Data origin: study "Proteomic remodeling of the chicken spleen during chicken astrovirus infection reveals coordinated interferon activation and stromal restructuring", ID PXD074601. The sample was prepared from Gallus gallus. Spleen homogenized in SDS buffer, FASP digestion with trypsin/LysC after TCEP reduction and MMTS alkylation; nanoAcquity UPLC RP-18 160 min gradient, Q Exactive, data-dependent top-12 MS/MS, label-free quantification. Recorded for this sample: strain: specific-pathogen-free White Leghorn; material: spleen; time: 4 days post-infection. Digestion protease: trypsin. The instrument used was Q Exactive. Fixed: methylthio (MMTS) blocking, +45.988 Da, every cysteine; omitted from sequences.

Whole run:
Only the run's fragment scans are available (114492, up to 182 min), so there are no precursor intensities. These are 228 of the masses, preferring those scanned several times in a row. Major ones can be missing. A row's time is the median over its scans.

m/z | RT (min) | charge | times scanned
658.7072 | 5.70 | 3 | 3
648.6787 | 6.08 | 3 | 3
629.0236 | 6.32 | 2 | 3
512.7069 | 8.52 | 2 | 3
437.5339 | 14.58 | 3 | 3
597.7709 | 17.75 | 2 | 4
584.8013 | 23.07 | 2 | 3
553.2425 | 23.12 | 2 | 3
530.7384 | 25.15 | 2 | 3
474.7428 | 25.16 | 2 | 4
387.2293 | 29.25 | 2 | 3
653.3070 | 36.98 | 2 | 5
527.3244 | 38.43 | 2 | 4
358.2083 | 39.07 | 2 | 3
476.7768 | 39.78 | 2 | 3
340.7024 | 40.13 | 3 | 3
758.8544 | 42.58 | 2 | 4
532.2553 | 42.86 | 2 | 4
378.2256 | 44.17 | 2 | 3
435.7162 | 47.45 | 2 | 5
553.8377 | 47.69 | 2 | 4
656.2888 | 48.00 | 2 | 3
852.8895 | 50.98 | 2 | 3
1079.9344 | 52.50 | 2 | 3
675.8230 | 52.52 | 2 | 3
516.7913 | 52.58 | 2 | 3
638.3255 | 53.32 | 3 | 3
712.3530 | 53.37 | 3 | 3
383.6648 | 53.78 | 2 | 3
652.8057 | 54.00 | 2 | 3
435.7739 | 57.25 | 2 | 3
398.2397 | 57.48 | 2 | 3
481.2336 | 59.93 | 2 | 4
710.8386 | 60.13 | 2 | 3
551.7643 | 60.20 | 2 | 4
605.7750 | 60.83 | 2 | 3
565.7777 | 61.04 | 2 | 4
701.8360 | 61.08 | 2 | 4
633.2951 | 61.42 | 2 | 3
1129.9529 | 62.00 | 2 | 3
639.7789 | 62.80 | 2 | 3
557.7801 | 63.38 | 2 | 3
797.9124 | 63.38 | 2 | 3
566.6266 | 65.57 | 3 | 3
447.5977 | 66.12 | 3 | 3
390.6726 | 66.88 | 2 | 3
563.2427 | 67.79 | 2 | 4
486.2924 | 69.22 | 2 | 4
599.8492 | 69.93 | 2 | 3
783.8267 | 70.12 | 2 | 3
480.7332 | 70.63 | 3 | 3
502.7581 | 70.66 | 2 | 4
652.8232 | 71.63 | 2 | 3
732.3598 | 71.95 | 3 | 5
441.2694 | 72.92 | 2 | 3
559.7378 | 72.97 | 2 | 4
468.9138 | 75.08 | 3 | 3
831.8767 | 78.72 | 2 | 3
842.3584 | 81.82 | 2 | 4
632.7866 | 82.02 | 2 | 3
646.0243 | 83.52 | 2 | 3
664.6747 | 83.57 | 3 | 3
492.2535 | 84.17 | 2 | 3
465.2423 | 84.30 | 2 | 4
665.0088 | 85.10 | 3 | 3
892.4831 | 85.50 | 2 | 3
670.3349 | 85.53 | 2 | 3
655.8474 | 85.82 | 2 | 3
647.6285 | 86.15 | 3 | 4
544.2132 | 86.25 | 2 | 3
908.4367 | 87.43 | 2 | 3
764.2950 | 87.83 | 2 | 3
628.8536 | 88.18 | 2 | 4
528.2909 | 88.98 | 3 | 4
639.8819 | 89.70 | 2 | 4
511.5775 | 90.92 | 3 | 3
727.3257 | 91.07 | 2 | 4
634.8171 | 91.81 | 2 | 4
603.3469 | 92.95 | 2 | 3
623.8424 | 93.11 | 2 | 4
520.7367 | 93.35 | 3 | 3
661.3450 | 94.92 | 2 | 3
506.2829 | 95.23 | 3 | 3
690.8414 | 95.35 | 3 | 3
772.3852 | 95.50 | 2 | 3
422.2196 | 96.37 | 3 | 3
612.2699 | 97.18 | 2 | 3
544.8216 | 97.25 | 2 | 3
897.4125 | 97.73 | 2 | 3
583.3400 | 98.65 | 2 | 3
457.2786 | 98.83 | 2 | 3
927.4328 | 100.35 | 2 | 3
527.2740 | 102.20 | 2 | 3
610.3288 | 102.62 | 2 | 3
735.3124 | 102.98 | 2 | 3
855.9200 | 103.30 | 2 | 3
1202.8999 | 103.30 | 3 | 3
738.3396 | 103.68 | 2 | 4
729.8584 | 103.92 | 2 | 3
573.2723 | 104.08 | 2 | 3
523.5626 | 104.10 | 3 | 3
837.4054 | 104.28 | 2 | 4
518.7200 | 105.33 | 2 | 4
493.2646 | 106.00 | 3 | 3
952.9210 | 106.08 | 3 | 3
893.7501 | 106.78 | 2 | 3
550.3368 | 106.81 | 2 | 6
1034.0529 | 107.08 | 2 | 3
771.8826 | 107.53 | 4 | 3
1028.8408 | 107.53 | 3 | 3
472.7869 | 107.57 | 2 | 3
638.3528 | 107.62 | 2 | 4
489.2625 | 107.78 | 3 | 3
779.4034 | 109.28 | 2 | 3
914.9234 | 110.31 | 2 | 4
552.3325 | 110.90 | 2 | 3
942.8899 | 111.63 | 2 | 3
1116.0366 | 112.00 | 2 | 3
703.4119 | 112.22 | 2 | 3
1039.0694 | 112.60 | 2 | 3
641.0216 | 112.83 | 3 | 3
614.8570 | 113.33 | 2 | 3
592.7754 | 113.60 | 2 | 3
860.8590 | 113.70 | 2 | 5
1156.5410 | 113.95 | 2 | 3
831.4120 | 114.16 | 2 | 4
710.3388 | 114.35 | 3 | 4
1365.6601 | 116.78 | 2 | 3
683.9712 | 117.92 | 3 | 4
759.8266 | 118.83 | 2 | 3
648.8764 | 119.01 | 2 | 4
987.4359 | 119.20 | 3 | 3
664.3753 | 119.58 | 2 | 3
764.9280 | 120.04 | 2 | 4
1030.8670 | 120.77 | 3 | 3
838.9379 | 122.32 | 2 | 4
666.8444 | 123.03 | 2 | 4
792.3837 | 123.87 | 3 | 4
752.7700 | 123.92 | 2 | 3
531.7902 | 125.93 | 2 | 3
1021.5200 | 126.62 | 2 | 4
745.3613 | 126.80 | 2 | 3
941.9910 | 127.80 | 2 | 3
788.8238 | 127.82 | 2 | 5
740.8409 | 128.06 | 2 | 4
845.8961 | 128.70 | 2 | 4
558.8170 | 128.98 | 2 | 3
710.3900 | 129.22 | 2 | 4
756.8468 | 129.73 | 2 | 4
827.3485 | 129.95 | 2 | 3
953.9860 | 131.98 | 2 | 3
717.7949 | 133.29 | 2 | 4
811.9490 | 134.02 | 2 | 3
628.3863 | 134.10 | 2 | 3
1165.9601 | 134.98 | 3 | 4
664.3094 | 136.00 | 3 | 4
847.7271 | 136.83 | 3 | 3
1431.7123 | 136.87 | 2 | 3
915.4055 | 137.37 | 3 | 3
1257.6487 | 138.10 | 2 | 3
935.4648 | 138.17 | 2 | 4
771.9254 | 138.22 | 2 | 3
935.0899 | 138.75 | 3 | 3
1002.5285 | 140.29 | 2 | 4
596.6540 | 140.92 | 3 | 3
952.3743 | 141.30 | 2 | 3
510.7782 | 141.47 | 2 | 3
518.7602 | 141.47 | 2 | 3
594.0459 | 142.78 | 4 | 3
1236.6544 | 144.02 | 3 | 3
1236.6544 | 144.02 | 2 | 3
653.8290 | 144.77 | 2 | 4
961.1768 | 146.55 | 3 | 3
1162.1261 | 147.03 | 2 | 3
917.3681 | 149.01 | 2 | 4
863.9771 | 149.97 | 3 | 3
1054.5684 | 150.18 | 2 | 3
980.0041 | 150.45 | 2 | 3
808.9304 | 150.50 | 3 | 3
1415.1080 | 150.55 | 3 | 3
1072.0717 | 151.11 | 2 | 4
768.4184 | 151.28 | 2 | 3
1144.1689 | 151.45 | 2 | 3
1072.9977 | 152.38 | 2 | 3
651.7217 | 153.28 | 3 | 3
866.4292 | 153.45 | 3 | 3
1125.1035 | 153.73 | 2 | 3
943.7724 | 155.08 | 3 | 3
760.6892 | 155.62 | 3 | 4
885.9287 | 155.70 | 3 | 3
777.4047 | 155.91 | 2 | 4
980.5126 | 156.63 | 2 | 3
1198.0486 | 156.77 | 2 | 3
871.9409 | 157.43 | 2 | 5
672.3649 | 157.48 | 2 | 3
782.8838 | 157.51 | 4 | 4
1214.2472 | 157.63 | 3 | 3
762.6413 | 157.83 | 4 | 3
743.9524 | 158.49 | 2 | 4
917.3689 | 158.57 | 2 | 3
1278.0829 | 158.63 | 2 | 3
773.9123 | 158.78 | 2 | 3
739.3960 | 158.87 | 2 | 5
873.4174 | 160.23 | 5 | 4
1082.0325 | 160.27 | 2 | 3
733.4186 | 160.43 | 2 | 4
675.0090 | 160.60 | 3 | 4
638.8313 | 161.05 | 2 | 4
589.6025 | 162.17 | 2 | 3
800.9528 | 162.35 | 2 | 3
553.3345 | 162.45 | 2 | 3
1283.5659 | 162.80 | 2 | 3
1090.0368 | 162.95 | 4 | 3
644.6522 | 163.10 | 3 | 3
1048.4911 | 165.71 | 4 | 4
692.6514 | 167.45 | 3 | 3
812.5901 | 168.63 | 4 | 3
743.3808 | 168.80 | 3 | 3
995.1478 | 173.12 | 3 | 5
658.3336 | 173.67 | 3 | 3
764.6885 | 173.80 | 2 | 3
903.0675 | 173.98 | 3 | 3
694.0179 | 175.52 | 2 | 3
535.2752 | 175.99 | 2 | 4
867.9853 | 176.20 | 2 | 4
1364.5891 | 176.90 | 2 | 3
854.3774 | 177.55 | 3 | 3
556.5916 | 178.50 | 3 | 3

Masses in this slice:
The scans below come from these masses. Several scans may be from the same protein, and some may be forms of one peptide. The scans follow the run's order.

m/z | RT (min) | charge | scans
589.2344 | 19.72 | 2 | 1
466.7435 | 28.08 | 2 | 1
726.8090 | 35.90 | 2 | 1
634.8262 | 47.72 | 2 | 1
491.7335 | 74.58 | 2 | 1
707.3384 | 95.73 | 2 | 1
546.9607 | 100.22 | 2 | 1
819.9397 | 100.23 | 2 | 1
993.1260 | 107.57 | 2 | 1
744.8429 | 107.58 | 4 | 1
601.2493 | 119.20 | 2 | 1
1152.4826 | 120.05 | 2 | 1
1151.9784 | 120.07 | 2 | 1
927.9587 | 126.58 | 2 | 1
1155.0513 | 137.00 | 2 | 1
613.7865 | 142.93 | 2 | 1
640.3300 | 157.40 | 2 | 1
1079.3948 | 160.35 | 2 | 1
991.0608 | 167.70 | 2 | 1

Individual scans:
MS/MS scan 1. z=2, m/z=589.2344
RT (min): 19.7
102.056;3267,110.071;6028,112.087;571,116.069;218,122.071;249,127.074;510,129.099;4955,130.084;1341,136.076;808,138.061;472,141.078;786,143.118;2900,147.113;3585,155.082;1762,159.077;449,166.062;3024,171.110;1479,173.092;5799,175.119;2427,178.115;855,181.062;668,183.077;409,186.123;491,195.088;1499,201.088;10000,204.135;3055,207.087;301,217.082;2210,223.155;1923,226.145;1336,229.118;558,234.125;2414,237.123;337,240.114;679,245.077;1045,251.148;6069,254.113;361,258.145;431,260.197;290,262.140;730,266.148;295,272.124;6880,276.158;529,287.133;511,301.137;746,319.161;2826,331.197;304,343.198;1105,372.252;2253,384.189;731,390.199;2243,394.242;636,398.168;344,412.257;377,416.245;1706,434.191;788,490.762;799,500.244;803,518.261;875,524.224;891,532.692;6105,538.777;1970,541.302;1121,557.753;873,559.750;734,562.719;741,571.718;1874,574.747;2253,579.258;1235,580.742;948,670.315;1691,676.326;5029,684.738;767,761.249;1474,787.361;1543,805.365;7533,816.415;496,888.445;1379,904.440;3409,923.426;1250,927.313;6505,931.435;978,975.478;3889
Ion assignments: 147.113 = y(1) +K, 204.135 = y(2) +G, 319.161 = y(3) +D, 434.191 = y(4) +D, 927.313 = y(9), 532.692 = y(10)^2+ +H, 251.148 = b(2) +LH, 130.084 = y(1)-17, 186.123 = y(2)-18, 223.155 = a(2), 102.056 = immonium E, 110.071 = immonium H
Candidate: LHGGTCEDDGK
Conf.: confident
Other contenders: none in contention

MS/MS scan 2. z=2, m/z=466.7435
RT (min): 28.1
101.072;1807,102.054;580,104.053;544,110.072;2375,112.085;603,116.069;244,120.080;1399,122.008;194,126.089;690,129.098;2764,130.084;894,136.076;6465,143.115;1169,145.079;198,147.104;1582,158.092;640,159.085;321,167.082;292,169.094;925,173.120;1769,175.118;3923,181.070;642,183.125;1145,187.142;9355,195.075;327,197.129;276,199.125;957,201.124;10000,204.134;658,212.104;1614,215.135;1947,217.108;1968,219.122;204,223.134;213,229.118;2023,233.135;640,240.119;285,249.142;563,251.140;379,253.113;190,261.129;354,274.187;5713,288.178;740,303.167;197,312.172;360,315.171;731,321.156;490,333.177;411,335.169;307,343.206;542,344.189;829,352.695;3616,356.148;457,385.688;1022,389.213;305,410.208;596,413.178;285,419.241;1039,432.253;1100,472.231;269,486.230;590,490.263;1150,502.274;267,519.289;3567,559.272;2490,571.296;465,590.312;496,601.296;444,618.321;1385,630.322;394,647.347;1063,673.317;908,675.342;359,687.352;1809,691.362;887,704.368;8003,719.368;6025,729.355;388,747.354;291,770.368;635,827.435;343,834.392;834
Ion assignments: 175.118 = y(1) +R, 274.187 = y(2) +V, 432.253 = y(4) +SA, 519.289 = y(5) +S, 647.347 = y(6) +Q, 704.368 = y(7) +G, 229.118 = b(2) +DL, 158.092 = y(1)-17, 251.140 = y(5)-18^2+, 630.322 = y(6)-17, 315.171 = y(6)-18^2+, 201.124 = a(2), 101.072 = immonium Q, 112.085 = immonium R-17
Candidate: DLGQSSAVR
Conf.: confident
Other contenders: none in contention

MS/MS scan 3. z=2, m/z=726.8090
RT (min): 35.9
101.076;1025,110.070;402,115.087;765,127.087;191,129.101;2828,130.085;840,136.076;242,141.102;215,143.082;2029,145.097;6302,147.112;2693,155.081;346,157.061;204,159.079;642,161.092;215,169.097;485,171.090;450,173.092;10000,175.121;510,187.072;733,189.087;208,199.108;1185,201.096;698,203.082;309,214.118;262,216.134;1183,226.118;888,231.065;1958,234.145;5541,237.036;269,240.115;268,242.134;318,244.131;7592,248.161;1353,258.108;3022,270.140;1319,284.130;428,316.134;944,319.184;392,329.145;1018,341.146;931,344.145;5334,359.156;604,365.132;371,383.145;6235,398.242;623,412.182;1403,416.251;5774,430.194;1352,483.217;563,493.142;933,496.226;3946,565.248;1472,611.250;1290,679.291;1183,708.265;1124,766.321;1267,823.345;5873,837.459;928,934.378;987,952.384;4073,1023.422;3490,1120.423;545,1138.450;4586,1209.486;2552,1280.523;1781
Ion assignments: 147.112 = y(1) +K, 248.161 = y(2) +T, 416.251 = y(4) +PA, 565.248 = y(5) +C, 679.291 = y(6) +N, 766.321 = y(7) +S, 823.345 = y(8) +G, 952.384 = y(9) +E, 1023.422 = y(10) +A, 1138.450 = y(11) +D, 1209.486 = y(12) +A, 1280.523 = y(13) +A, 173.092 = b(2) +TA, 244.131 = b(3) +A, 430.194 = b(5) +AD, 130.085 = y(1)-17, 398.242 = y(4)-18, 934.378 = y(9)-18, 155.081 = b(2)-18, 226.118 = b(3)-18, 483.217 = b(6)-18, 145.097 = a(2), 216.134 = a(3), 115.087 = internal AA-28, 141.102 = internal PA-28, 143.082 = internal AA, 169.097 = internal PA, 187.072 = internal AD, 214.118 = internal AAA, 258.108 = internal AAD, 329.145 = internal AAAD
Candidate: TAAADAEGSNCPATK
Conf.: confident
Other contenders: none in contention

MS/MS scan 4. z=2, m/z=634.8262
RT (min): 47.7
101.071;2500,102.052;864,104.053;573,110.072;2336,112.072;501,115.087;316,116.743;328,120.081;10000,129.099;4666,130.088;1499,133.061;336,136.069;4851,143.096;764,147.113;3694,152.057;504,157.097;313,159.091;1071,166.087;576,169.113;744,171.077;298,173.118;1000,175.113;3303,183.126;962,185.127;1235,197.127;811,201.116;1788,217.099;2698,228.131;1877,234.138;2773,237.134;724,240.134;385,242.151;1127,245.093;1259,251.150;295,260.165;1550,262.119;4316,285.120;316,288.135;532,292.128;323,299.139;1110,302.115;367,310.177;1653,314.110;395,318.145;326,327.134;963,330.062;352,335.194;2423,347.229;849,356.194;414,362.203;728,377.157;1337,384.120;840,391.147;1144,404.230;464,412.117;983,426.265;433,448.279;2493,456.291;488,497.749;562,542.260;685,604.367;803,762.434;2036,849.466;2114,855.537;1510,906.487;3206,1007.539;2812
Ion assignments: 147.113 = y(1) +K, 335.194 = y(3) +TS, 448.279 = y(4) +I, 604.367 = y(6) +GV, 762.434 = y(8) +GT, 849.466 = y(9) +S, 906.487 = y(10) +G, 1007.539 = y(11) +T, 262.119 = b(2) +FN, 130.088 = y(1)-17, 245.093 = b(2)-17, 120.081 = immonium F
Candidate: FNTGSGTGVITSK
Conf.: confident
Other contenders: none in contention

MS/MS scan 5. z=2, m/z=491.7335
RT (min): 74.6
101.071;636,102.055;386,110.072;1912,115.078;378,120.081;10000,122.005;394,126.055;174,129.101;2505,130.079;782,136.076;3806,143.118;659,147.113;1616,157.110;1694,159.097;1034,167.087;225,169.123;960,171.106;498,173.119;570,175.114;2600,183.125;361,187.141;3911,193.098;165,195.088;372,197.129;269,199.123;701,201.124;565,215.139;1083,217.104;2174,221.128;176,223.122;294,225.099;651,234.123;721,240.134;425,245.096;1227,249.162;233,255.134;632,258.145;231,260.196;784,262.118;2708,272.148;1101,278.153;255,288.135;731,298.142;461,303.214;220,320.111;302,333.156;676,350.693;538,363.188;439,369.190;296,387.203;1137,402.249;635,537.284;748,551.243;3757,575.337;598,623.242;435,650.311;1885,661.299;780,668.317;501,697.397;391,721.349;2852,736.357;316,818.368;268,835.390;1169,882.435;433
Ion assignments: 402.249 = y(3) +LNR, 551.243 = y(4) +C, 650.311 = y(5) +V, 721.349 = y(6) +A, 835.390 = y(7) +N, 262.118 = b(2) +FN, 333.156 = b(3) +A, 818.368 = y(7)-17, 234.123 = a(2), 320.111 = internal AVC, 120.081 = immonium F
Candidate: FNAVCLNR
Conf.: confident
Other contenders: none in contention

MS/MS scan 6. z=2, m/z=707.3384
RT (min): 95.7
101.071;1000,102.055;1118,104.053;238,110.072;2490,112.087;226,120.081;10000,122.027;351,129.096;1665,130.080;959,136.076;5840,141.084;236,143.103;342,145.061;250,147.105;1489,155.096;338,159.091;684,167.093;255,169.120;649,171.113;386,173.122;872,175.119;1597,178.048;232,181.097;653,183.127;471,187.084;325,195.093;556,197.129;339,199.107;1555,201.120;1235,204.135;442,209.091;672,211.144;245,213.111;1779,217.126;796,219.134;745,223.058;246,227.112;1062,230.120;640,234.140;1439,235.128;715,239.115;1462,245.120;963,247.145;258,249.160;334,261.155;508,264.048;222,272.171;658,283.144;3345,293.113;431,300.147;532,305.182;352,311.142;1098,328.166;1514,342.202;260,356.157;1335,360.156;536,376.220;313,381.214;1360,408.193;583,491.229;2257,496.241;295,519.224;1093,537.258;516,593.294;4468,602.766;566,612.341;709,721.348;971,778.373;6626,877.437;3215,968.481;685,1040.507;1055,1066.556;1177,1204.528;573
Ion assignments: 381.214 = y(3) +FSK, 496.241 = y(4) +D, 593.294 = y(5) +P, 721.348 = y(7) +GA, 778.373 = y(8) +G, 877.437 = y(9) +V, 1040.507 = y(10) +Y, 209.091 = b(2)-18, 356.157 = b(3)-18, 519.224 = b(4)-18, 102.055 = a(1), 199.107 = a(2), 283.144 = internal FY-28, 311.142 = internal FY, 360.156 = internal PDF, 408.193 = internal PFY, 120.081 = immonium F, 136.076 = immonium Y
Candidate: EPFYVGGAPDFSK
Conf.: confident
Other contenders: none in contention

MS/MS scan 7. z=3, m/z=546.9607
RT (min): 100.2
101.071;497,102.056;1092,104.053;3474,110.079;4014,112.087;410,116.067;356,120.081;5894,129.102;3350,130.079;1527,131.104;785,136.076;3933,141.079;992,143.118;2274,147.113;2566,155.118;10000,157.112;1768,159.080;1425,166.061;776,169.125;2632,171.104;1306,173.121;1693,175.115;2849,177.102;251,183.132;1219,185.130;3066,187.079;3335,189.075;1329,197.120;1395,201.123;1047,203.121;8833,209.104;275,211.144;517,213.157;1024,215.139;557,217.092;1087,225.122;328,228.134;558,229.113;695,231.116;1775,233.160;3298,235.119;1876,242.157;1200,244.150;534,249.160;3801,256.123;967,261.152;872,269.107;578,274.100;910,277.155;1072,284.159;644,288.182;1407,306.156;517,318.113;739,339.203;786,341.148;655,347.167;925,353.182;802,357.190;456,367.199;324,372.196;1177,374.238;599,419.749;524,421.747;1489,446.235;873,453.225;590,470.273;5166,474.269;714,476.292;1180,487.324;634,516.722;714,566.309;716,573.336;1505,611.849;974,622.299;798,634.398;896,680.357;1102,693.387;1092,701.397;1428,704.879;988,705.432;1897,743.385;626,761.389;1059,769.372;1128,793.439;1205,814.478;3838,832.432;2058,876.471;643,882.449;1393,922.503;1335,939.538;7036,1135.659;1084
Ion assignments: 147.113 = y(1) +K, 374.238 = y(3) +NL, 487.324 = y(4) +L, 634.398 = y(5) +F, 705.432 = y(6) +A, 421.747 = y(7)^2+ +H, 939.538 = y(8) +P, 470.273 = y(8)^2+, 1135.659 = y(10) +PV, 611.849 = y(11)^2+ +S, 704.879 = y(13)^2+ +GE, 231.116 = b(2) +VM, 129.102 = y(1)-18, 922.503 = y(8)-17, 761.389 = y(14)-18^2+, 203.121 = a(2), 274.100 = internal GES, 284.159 = internal SPV, 306.156 = internal PHA, 318.113 = internal MGE, 446.235 = internal AFLN, 453.225 = internal PHAF, 566.309 = internal PHAFL, 102.056 = immonium E, 104.053 = immonium M, 120.081 = immonium F
Candidate: VMGESPVPHAFLNLK
Conf.: confident
Other contenders: none in contention

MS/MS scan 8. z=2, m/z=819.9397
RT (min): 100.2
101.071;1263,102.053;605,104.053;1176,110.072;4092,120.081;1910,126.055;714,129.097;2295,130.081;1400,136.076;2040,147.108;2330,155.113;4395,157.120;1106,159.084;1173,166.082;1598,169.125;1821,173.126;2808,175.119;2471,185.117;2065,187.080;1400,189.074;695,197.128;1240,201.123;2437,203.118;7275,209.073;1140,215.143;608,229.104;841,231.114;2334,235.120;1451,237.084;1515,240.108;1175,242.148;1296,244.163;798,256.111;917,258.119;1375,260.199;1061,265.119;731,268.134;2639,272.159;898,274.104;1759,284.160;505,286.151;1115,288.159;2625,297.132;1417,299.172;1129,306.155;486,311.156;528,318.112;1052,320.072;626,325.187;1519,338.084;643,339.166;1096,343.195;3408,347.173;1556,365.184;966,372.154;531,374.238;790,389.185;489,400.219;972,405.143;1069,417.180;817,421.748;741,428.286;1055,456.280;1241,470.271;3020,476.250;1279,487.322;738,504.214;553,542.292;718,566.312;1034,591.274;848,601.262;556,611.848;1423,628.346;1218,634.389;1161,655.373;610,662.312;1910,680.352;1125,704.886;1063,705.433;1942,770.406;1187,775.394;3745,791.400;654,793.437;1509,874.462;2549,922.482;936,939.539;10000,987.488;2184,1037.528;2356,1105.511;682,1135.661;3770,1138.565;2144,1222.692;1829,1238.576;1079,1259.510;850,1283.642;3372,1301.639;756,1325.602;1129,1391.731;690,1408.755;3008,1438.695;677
The same neutral mass as scan 7, at another charge and at about the same time. Shared peaks include scan 7's y(5), y(6), y(7)^2+, y(8), y(8)^2+, y(10), y(11)^2+ and y(13)^2+.
Ion assignments: 260.199 = y(2) +LK, 374.238 = y(3) +N, 487.322 = y(4) +L, 634.389 = y(5) +F, 705.433 = y(6) +A, 421.748 = y(7)^2+ +H, 939.539 = y(8) +P, 470.271 = y(8)^2+, 1135.661 = y(10) +PV, 1222.692 = y(11) +S, 611.848 = y(11)^2+, 1408.755 = y(13) +GE, 704.886 = y(13)^2+, 770.406 = y(14)^2+ +M, 231.114 = b(2) +VM, 417.180 = b(4) +GE, 504.214 = b(5) +S, 601.262 = b(6) +P, 1391.731 = y(13)-17, 987.488 = b(10)-18, 203.118 = a(2), 389.185 = a(4), 274.104 = internal GES, 284.160 = internal SPV, 306.155 = internal PHA, 318.112 = internal MGE, 405.143 = internal MGES, 680.352 = internal PHAFLN, 104.053 = immonium M, 110.072 = immonium H, 120.081 = immonium F
Candidate: VMGESPVPHAFLNLK
Conf.: confident
Other contenders: none in contention

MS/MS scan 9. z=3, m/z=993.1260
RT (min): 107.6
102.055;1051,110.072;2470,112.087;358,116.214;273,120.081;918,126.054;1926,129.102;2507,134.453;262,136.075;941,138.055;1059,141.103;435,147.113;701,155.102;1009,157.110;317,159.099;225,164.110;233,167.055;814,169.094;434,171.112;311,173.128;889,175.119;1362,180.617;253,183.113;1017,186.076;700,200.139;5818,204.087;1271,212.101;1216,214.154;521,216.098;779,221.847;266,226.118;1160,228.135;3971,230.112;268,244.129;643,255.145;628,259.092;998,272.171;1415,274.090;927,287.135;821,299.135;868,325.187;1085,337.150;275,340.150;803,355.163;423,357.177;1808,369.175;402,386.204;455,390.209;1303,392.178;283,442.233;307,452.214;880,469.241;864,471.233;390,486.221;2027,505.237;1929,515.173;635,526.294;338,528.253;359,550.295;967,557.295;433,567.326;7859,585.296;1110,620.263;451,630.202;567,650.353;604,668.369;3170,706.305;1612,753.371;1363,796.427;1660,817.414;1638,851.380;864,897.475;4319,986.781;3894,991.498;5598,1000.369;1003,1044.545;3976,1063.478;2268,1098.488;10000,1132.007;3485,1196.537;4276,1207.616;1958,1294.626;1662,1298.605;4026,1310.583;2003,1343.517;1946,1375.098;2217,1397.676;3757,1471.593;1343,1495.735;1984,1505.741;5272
Ion assignments: 175.119 = y(1) +R, 272.171 = y(2) +P, 567.326 = y(5) +PPT, 668.369 = y(6) +T, 796.427 = y(7) +Q, 897.475 = y(8) +T, 1044.545 = y(9) +F, 1207.616 = y(10) +Y, 1294.626 = y(11) +S, 1505.741 = y(13) +PN, 753.371 = y(13)^2+, 817.414 = y(14)^2+ +K, 1063.478 = y(18)^2+, 1132.007 = y(19)^2+ +H, 1196.537 = y(20)^2+ +E, 1310.583 = y(22)^2+ +EV, 1375.098 = y(23)^2+ +E, 228.135 = b(2) +NL, 357.177 = b(3) +E, 486.221 = b(4) +E, 585.296 = b(5) +V, 851.380 = b(7) +EH, 1000.369 = b(8) +C, 1343.517 = b(11) +VED, 1471.593 = b(12) +K, 255.145 = y(2)-17, 550.295 = y(5)-17, 650.353 = y(6)-18, 390.209 = y(7)-17^2+, 340.150 = b(3)-17, 200.139 = a(2), 986.781 = parent-18^3+, 212.101 = internal PN, 230.112 = internal TQ, 244.129 = internal DK, 259.092 = internal EE, 299.135 = internal PNS, 515.173 = internal VEHC, 102.055 = immonium E, 110.072 = immonium H, 112.087 = immonium R-17, 120.081 = immonium F, 136.075 = immonium Y
Candidate: NLEEVEHCVEDKPNSYFTQTPPTPR via the M+1 peak
Conf.: confident
Other contenders: none in contention

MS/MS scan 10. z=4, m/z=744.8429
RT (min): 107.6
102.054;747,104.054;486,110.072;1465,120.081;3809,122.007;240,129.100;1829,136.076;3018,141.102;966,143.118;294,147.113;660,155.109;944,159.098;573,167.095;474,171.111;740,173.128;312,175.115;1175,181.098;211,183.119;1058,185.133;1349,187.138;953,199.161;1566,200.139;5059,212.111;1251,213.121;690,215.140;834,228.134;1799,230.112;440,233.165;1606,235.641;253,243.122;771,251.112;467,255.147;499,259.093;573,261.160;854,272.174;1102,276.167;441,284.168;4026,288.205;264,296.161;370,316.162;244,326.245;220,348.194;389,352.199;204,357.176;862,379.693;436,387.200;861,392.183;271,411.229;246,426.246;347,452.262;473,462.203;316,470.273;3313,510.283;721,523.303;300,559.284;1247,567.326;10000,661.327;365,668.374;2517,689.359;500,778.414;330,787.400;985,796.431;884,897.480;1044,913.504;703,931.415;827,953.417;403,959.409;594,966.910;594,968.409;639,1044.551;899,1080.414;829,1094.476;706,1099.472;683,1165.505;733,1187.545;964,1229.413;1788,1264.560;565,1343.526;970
Ion assignments: 272.174 = y(2) +PR, 470.273 = y(4) +PT, 235.641 = y(4)^2+, 567.326 = y(5) +P, 284.168 = y(5)^2+, 668.374 = y(6) +T, 796.431 = y(7) +Q, 897.480 = y(8) +T, 1044.551 = y(9) +F, 228.134 = b(2) +NL, 357.176 = b(3) +E, 1099.472 = b(9), 1343.526 = b(11) +ED, 966.910 = b(16)^2+, 255.147 = y(2)-17, 452.262 = y(4)-18, 778.414 = y(7)-18, 1187.545 = y(20)-18^2+, 200.139 = a(2), 259.093 = internal EE, 296.161 = internal TPP, 462.203 = internal PNSY, 102.054 = immonium E, 110.072 = immonium H, 120.081 = immonium F, 136.076 = immonium Y
Candidate: NLEEVEHCVEDKPNSYFTQTPPTPR
Conf.: fairly confident
Other contenders: none in contention

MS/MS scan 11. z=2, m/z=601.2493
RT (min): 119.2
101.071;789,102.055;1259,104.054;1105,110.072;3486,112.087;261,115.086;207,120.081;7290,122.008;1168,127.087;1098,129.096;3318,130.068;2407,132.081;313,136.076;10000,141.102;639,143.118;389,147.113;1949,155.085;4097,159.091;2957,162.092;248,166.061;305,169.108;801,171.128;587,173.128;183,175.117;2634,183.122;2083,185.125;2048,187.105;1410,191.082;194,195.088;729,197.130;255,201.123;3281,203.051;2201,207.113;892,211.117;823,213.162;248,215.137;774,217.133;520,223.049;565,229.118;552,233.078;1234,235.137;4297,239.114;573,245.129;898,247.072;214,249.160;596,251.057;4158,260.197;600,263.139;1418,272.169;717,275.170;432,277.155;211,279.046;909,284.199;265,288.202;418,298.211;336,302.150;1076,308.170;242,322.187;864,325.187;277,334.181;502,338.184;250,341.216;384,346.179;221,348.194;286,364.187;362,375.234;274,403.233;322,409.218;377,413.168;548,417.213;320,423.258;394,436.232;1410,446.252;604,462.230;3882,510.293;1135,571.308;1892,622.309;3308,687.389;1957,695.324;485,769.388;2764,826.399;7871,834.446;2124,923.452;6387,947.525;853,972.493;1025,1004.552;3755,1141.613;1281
Ion assignments: 175.117 = y(1) +R, 322.187 = y(2) +F, 436.232 = y(3) +N, 622.309 = y(4) +W, 826.399 = y(6) +GF, 923.452 = y(7) +P, 462.230 = y(7)^2+, 279.046 = b(2) +CE, 122.008 = a(1), 302.150 = internal PGF, 102.055 = immonium E, 112.087 = immonium R-17, 120.081 = immonium F, 159.091 = immonium W
Candidate: CEPGFWNFR
Conf.: confident
Other contenders: none in contention

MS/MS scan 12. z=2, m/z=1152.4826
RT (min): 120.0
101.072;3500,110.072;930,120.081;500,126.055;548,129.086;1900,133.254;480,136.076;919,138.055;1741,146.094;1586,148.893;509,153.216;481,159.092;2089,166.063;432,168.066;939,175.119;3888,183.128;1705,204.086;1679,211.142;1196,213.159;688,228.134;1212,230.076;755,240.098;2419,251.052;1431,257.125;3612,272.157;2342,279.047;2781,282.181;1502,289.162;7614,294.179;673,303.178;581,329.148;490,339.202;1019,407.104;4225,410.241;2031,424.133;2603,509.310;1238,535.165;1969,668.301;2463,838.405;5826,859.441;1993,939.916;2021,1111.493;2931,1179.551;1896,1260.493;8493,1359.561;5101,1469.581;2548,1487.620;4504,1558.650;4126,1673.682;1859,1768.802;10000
Ion assignments: 175.119 = y(1) +R, 289.162 = y(2) +N, 668.301 = y(5) +TYD, 838.405 = y(7) +GL, 1111.493 = y(10) +GTD, 1260.493 = y(11) +C, 1359.561 = y(12) +V, 1487.620 = y(13) +Q, 1558.650 = y(14) +A, 1768.802 = y(16) +PL, 279.047 = b(2) +CE, 407.104 = b(3) +Q, 535.165 = b(4) +Q, 939.916 = y(17)-18^2+, 251.052 = a(2), 211.142 = internal PL, 228.134 = internal QV, 230.076 = internal DN, 257.125 = internal QQ, 282.181 = internal PLA, 339.202 = internal QPL, 410.241 = internal QPLA, 509.310 = internal PLAQV, 101.072 = immonium Q, 136.076 = immonium Y
Candidate: CEQQPLAQVCGTDGLTYDNR via the M+1 peak
Conf.: confident
Other contenders: none in contention

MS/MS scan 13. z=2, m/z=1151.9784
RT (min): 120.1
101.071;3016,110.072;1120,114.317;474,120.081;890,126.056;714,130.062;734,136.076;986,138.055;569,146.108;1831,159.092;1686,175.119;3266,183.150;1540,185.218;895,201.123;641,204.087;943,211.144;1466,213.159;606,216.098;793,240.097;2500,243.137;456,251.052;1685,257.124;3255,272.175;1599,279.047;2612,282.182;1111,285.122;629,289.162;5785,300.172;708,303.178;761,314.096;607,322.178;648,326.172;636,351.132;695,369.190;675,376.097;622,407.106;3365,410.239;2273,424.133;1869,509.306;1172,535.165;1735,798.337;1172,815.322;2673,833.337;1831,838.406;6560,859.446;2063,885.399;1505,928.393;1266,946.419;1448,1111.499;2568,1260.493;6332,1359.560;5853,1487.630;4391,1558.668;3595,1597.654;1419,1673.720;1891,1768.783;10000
Ion assignments: 175.119 = y(1) +R, 289.162 = y(2) +N, 838.406 = y(7), 1111.499 = y(10) +GTD, 1260.493 = y(11) +C, 1359.560 = y(12) +V, 1487.630 = y(13) +Q, 1558.668 = y(14) +A, 1768.783 = y(16) +PL, 279.047 = b(2) +CE, 407.106 = b(3) +Q, 535.165 = b(4) +Q, 798.337 = b(7)-18, 251.052 = a(2), 183.150 = internal PL-28, 211.144 = internal PL, 257.124 = internal QQ, 282.182 = internal PLA, 410.239 = internal QPLA, 509.306 = internal PLAQV, 101.071 = immonium Q, 136.076 = immonium Y
Candidate: CEQQPLAQVCGTDGLTYDNR
Conf.: confident
Other contenders: none in contention

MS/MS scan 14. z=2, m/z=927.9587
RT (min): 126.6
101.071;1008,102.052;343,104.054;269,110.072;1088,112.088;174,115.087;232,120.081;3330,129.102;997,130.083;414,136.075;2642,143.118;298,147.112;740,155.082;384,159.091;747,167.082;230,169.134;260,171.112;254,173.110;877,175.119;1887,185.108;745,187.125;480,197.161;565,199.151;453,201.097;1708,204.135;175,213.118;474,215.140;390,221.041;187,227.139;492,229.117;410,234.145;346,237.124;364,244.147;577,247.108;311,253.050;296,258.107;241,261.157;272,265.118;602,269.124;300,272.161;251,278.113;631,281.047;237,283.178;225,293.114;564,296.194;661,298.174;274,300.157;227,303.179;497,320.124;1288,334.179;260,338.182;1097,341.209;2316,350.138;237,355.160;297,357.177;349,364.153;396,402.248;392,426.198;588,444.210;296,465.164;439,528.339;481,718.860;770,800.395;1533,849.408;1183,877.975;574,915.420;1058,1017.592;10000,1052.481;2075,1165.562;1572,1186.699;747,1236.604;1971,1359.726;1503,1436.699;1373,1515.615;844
Ion assignments: 175.119 = y(1) +R, 338.182 = y(2) +Y, 800.395 = y(6), 915.420 = y(7) +D, 1052.481 = y(8) +H, 1165.562 = y(9) +L, 1236.604 = y(10) +A, 1436.699 = y(12) +SL, 718.860 = y(12)^2+, 320.124 = b(3) +GDF, 272.161 = internal SLA, 334.179 = internal FVS, 110.072 = immonium H, 112.088 = immonium R-17, 120.081 = immonium F, 136.075 = immonium Y
Candidate: GDFVSLALHDGYLEYR
Conf.: confident
Other contenders: none in contention

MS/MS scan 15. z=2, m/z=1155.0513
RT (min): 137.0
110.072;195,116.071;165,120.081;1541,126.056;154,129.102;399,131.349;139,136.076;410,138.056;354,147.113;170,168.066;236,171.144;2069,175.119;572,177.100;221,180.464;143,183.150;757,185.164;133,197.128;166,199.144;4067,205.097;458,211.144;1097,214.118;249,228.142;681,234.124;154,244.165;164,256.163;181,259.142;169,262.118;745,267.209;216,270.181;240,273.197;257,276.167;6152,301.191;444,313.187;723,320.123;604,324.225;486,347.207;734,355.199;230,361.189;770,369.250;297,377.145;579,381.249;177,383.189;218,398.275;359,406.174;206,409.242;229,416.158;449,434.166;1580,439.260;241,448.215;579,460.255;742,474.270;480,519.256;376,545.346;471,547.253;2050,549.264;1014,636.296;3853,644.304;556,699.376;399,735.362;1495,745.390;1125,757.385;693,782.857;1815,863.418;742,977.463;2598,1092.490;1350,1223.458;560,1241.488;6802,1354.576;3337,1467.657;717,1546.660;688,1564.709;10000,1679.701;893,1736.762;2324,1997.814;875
Ion assignments: 175.119 = y(1) +R, 276.167 = y(2) +T, 448.215 = y(4) +GD, 549.264 = y(5) +T, 636.296 = y(6) +S, 735.362 = y(7) +V, 863.418 = y(8) +Q, 977.463 = y(9) +N, 1092.490 = y(10) +D, 1241.488 = y(11) +C, 1354.576 = y(12) +I, 1467.657 = y(13) +L, 1564.709 = y(14) +P, 782.857 = y(14)^2+, 1736.762 = y(16) +GD, 199.144 = b(2) +VV, 369.250 = b(4) +IG, 745.390 = b(8), 259.142 = y(2)-17, 177.100 = internal GF-28, 183.150 = internal PL-28, 205.097 = internal GF, 211.144 = internal PL, 262.118 = internal GGF, 270.181 = internal VIG, 320.123 = internal FGD, 324.225 = internal PLI, 377.145 = internal GFGD, 383.189 = internal GDPL, 120.081 = immonium F
Candidate: VVIGGFGDPLICDNQVSTGDTR
Conf.: confident
Other contenders: none in contention

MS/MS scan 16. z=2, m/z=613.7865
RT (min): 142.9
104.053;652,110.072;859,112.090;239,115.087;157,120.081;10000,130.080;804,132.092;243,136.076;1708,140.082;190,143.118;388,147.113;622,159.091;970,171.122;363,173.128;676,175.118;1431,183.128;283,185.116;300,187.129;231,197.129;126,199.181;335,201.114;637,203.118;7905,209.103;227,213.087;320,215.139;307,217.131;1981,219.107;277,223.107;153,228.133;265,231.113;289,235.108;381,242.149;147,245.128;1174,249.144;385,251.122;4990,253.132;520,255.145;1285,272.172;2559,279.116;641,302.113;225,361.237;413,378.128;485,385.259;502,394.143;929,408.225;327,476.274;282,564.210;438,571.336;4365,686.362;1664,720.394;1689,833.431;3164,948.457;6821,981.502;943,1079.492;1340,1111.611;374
Ion assignments: 175.118 = y(1) +R, 272.172 = y(2) +P, 385.259 = y(3) +I, 571.336 = y(4) +W, 686.362 = y(5) +D, 833.431 = y(6) +F, 948.457 = y(7) +D, 1079.492 = y(8) +M, 279.116 = b(2) +FM, 394.143 = b(3) +D, 255.145 = y(2)-17, 251.122 = a(2), 302.113 = internal DW, 378.128 = internal DFD, 564.210 = internal DFDW, 104.053 = immonium M, 120.081 = immonium F, 159.091 = immonium W
Candidate: FMDFDWIPR
Conf.: confident
Other contenders: none in contention

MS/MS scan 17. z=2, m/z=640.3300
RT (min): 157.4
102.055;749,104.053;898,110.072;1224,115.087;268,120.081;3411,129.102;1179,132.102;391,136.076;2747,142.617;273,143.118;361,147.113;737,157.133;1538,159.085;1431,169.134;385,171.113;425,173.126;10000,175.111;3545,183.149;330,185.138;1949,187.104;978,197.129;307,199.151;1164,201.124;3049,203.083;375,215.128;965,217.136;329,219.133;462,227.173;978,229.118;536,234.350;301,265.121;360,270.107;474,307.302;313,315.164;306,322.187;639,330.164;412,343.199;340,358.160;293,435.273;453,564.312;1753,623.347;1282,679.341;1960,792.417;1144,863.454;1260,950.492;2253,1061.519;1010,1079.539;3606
Ion assignments: 322.187 = y(2) +FR, 435.273 = y(3) +L, 564.312 = y(4) +E, 679.341 = y(5) +D, 792.417 = y(6) +L, 863.454 = y(7) +A, 950.492 = y(8) +S, 1079.539 = y(9) +E, 201.124 = b(2) +SI, 330.164 = b(3) +E, 1061.519 = y(9)-18, 173.126 = a(2), 229.118 = internal LD, 358.160 = internal LDE, 102.055 = immonium E, 120.081 = immonium F
Candidate: SIESALDELFR
Conf.: confident
Other contenders: none in contention

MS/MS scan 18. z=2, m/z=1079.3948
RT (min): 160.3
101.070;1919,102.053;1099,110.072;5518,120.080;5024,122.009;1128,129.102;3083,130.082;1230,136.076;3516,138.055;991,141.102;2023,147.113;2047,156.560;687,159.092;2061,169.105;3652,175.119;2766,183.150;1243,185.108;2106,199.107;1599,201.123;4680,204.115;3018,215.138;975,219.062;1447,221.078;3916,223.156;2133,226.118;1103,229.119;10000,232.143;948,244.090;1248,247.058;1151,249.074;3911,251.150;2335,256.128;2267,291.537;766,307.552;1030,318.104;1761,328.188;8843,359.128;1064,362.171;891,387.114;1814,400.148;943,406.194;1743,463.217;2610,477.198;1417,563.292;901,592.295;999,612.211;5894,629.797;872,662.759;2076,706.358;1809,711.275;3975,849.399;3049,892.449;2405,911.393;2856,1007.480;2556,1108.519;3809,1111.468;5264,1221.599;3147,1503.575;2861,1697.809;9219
Ion assignments: 147.113 = y(1) +K, 406.194 = y(4) +SDG, 463.217 = y(5) +G, 612.211 = y(6) +C, 711.275 = y(7) +V, 911.393 = y(9) +SI, 1111.468 = y(11) +AE, 1503.575 = y(15), 249.074 = b(2) +CV, 129.102 = y(1)-18, 122.009 = a(1), 221.078 = a(2), 256.128 = internal PAS, 102.053 = immonium E
Candidate: CVCPASCSGVAESIVCGSDGK via the M+2 peak
Conf.: fairly confident
Other contenders: none in contention

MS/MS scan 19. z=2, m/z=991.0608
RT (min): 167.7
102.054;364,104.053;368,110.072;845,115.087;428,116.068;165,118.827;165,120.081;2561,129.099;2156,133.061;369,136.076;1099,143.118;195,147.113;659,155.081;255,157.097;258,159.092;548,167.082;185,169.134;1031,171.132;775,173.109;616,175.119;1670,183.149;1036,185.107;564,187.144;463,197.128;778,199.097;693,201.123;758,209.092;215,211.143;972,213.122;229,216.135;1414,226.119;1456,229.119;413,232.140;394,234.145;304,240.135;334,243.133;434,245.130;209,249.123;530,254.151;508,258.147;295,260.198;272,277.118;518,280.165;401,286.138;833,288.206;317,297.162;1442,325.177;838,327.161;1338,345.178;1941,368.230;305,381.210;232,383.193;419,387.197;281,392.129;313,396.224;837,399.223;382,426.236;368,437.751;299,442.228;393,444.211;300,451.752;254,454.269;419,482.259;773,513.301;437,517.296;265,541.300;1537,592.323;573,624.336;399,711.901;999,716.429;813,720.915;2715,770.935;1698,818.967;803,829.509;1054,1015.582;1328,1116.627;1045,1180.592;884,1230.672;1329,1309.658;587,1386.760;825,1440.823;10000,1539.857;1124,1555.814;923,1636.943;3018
Ion assignments: 175.119 = y(1) +R, 716.429 = y(6), 829.509 = y(7) +I, 1015.582 = y(8) +W, 1116.627 = y(9) +T, 1230.672 = y(10) +N, 1440.823 = y(12) +PL, 720.915 = y(12)^2+, 1636.943 = y(14) +PV, 818.967 = y(14)^2+, 216.135 = b(2) +SK, 345.178 = b(3) +E, 442.228 = b(4) +P, 541.300 = b(5) +V, 513.301 = y(4)-17, 711.901 = y(12)-18^2+, 327.161 = b(3)-18, 624.336 = b(11)-18^2+, 169.134 = internal PV-28, 183.149 = internal PL-28, 197.128 = internal PV, 201.123 = internal IS, 211.143 = internal PL, 240.135 = internal KE-18, 243.133 = internal LE, 258.147 = internal KE, 426.236 = internal PLNT, 454.269 = internal KEPV, 102.054 = immonium E, 159.092 = immonium W
Candidate: SKEPVPLNTWISVLLER
Conf.: confident
Other contenders: none in contention

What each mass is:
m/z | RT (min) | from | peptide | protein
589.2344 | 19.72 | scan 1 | LHGGTCEDDGK | AGRN
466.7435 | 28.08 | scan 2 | DLGQSSAVR | AGRN
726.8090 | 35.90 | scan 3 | TAAADAEGSNCPATK | AGRN
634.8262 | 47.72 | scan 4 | FNTGSGTGVITSK | AGRN
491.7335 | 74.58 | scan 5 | FNAVCLNR | AGRN
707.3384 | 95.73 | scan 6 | EPFYVGGAPDFSK | AGRN
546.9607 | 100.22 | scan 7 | VMGESPVPHAFLNLK | AGRN
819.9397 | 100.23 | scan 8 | VMGESPVPHAFLNLK | AGRN
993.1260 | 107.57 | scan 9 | NLEEVEHCVEDKPNSYFTQTPPTPR via the M+1 peak | AGRN
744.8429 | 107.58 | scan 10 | NLEEVEHCVEDKPNSYFTQTPPTPR | AGRN
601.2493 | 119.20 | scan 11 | CEPGFWNFR | AGRN
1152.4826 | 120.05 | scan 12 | CEQQPLAQVCGTDGLTYDNR via the M+1 peak | AGRN
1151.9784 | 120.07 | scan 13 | CEQQPLAQVCGTDGLTYDNR | AGRN
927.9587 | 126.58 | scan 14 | GDFVSLALHDGYLEYR | AGRN
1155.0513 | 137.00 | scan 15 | VVIGGFGDPLICDNQVSTGDTR | AGRN
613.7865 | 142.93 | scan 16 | FMDFDWIPR | AGRN
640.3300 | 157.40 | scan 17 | SIESALDELFR | AGRN
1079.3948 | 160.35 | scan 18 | CVCPASCSGVAESIVCGSDGK via the M+2 peak | AGRN
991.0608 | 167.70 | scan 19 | SKEPVPLNTWISVLLER | AGRN

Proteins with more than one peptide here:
- Scans 1, 2, 3, 4, 5, 6, 7, 8, 9, 10, 11, 12, 13, 14, 15, 16, 17, 18 and 19: 16 peptides of Agrin (AGRN, A0A8V0ZF01). These scans cover residues 73-94, 126-150, 251-271, 382-389, 605-624, 806-814, 1112-1126, 1162-1172, 1187-1195, 1241-1249, 1337-1347, 1430-1442, 1684-1699, 1711-1727 and 1742-1769 of its 2040 residues.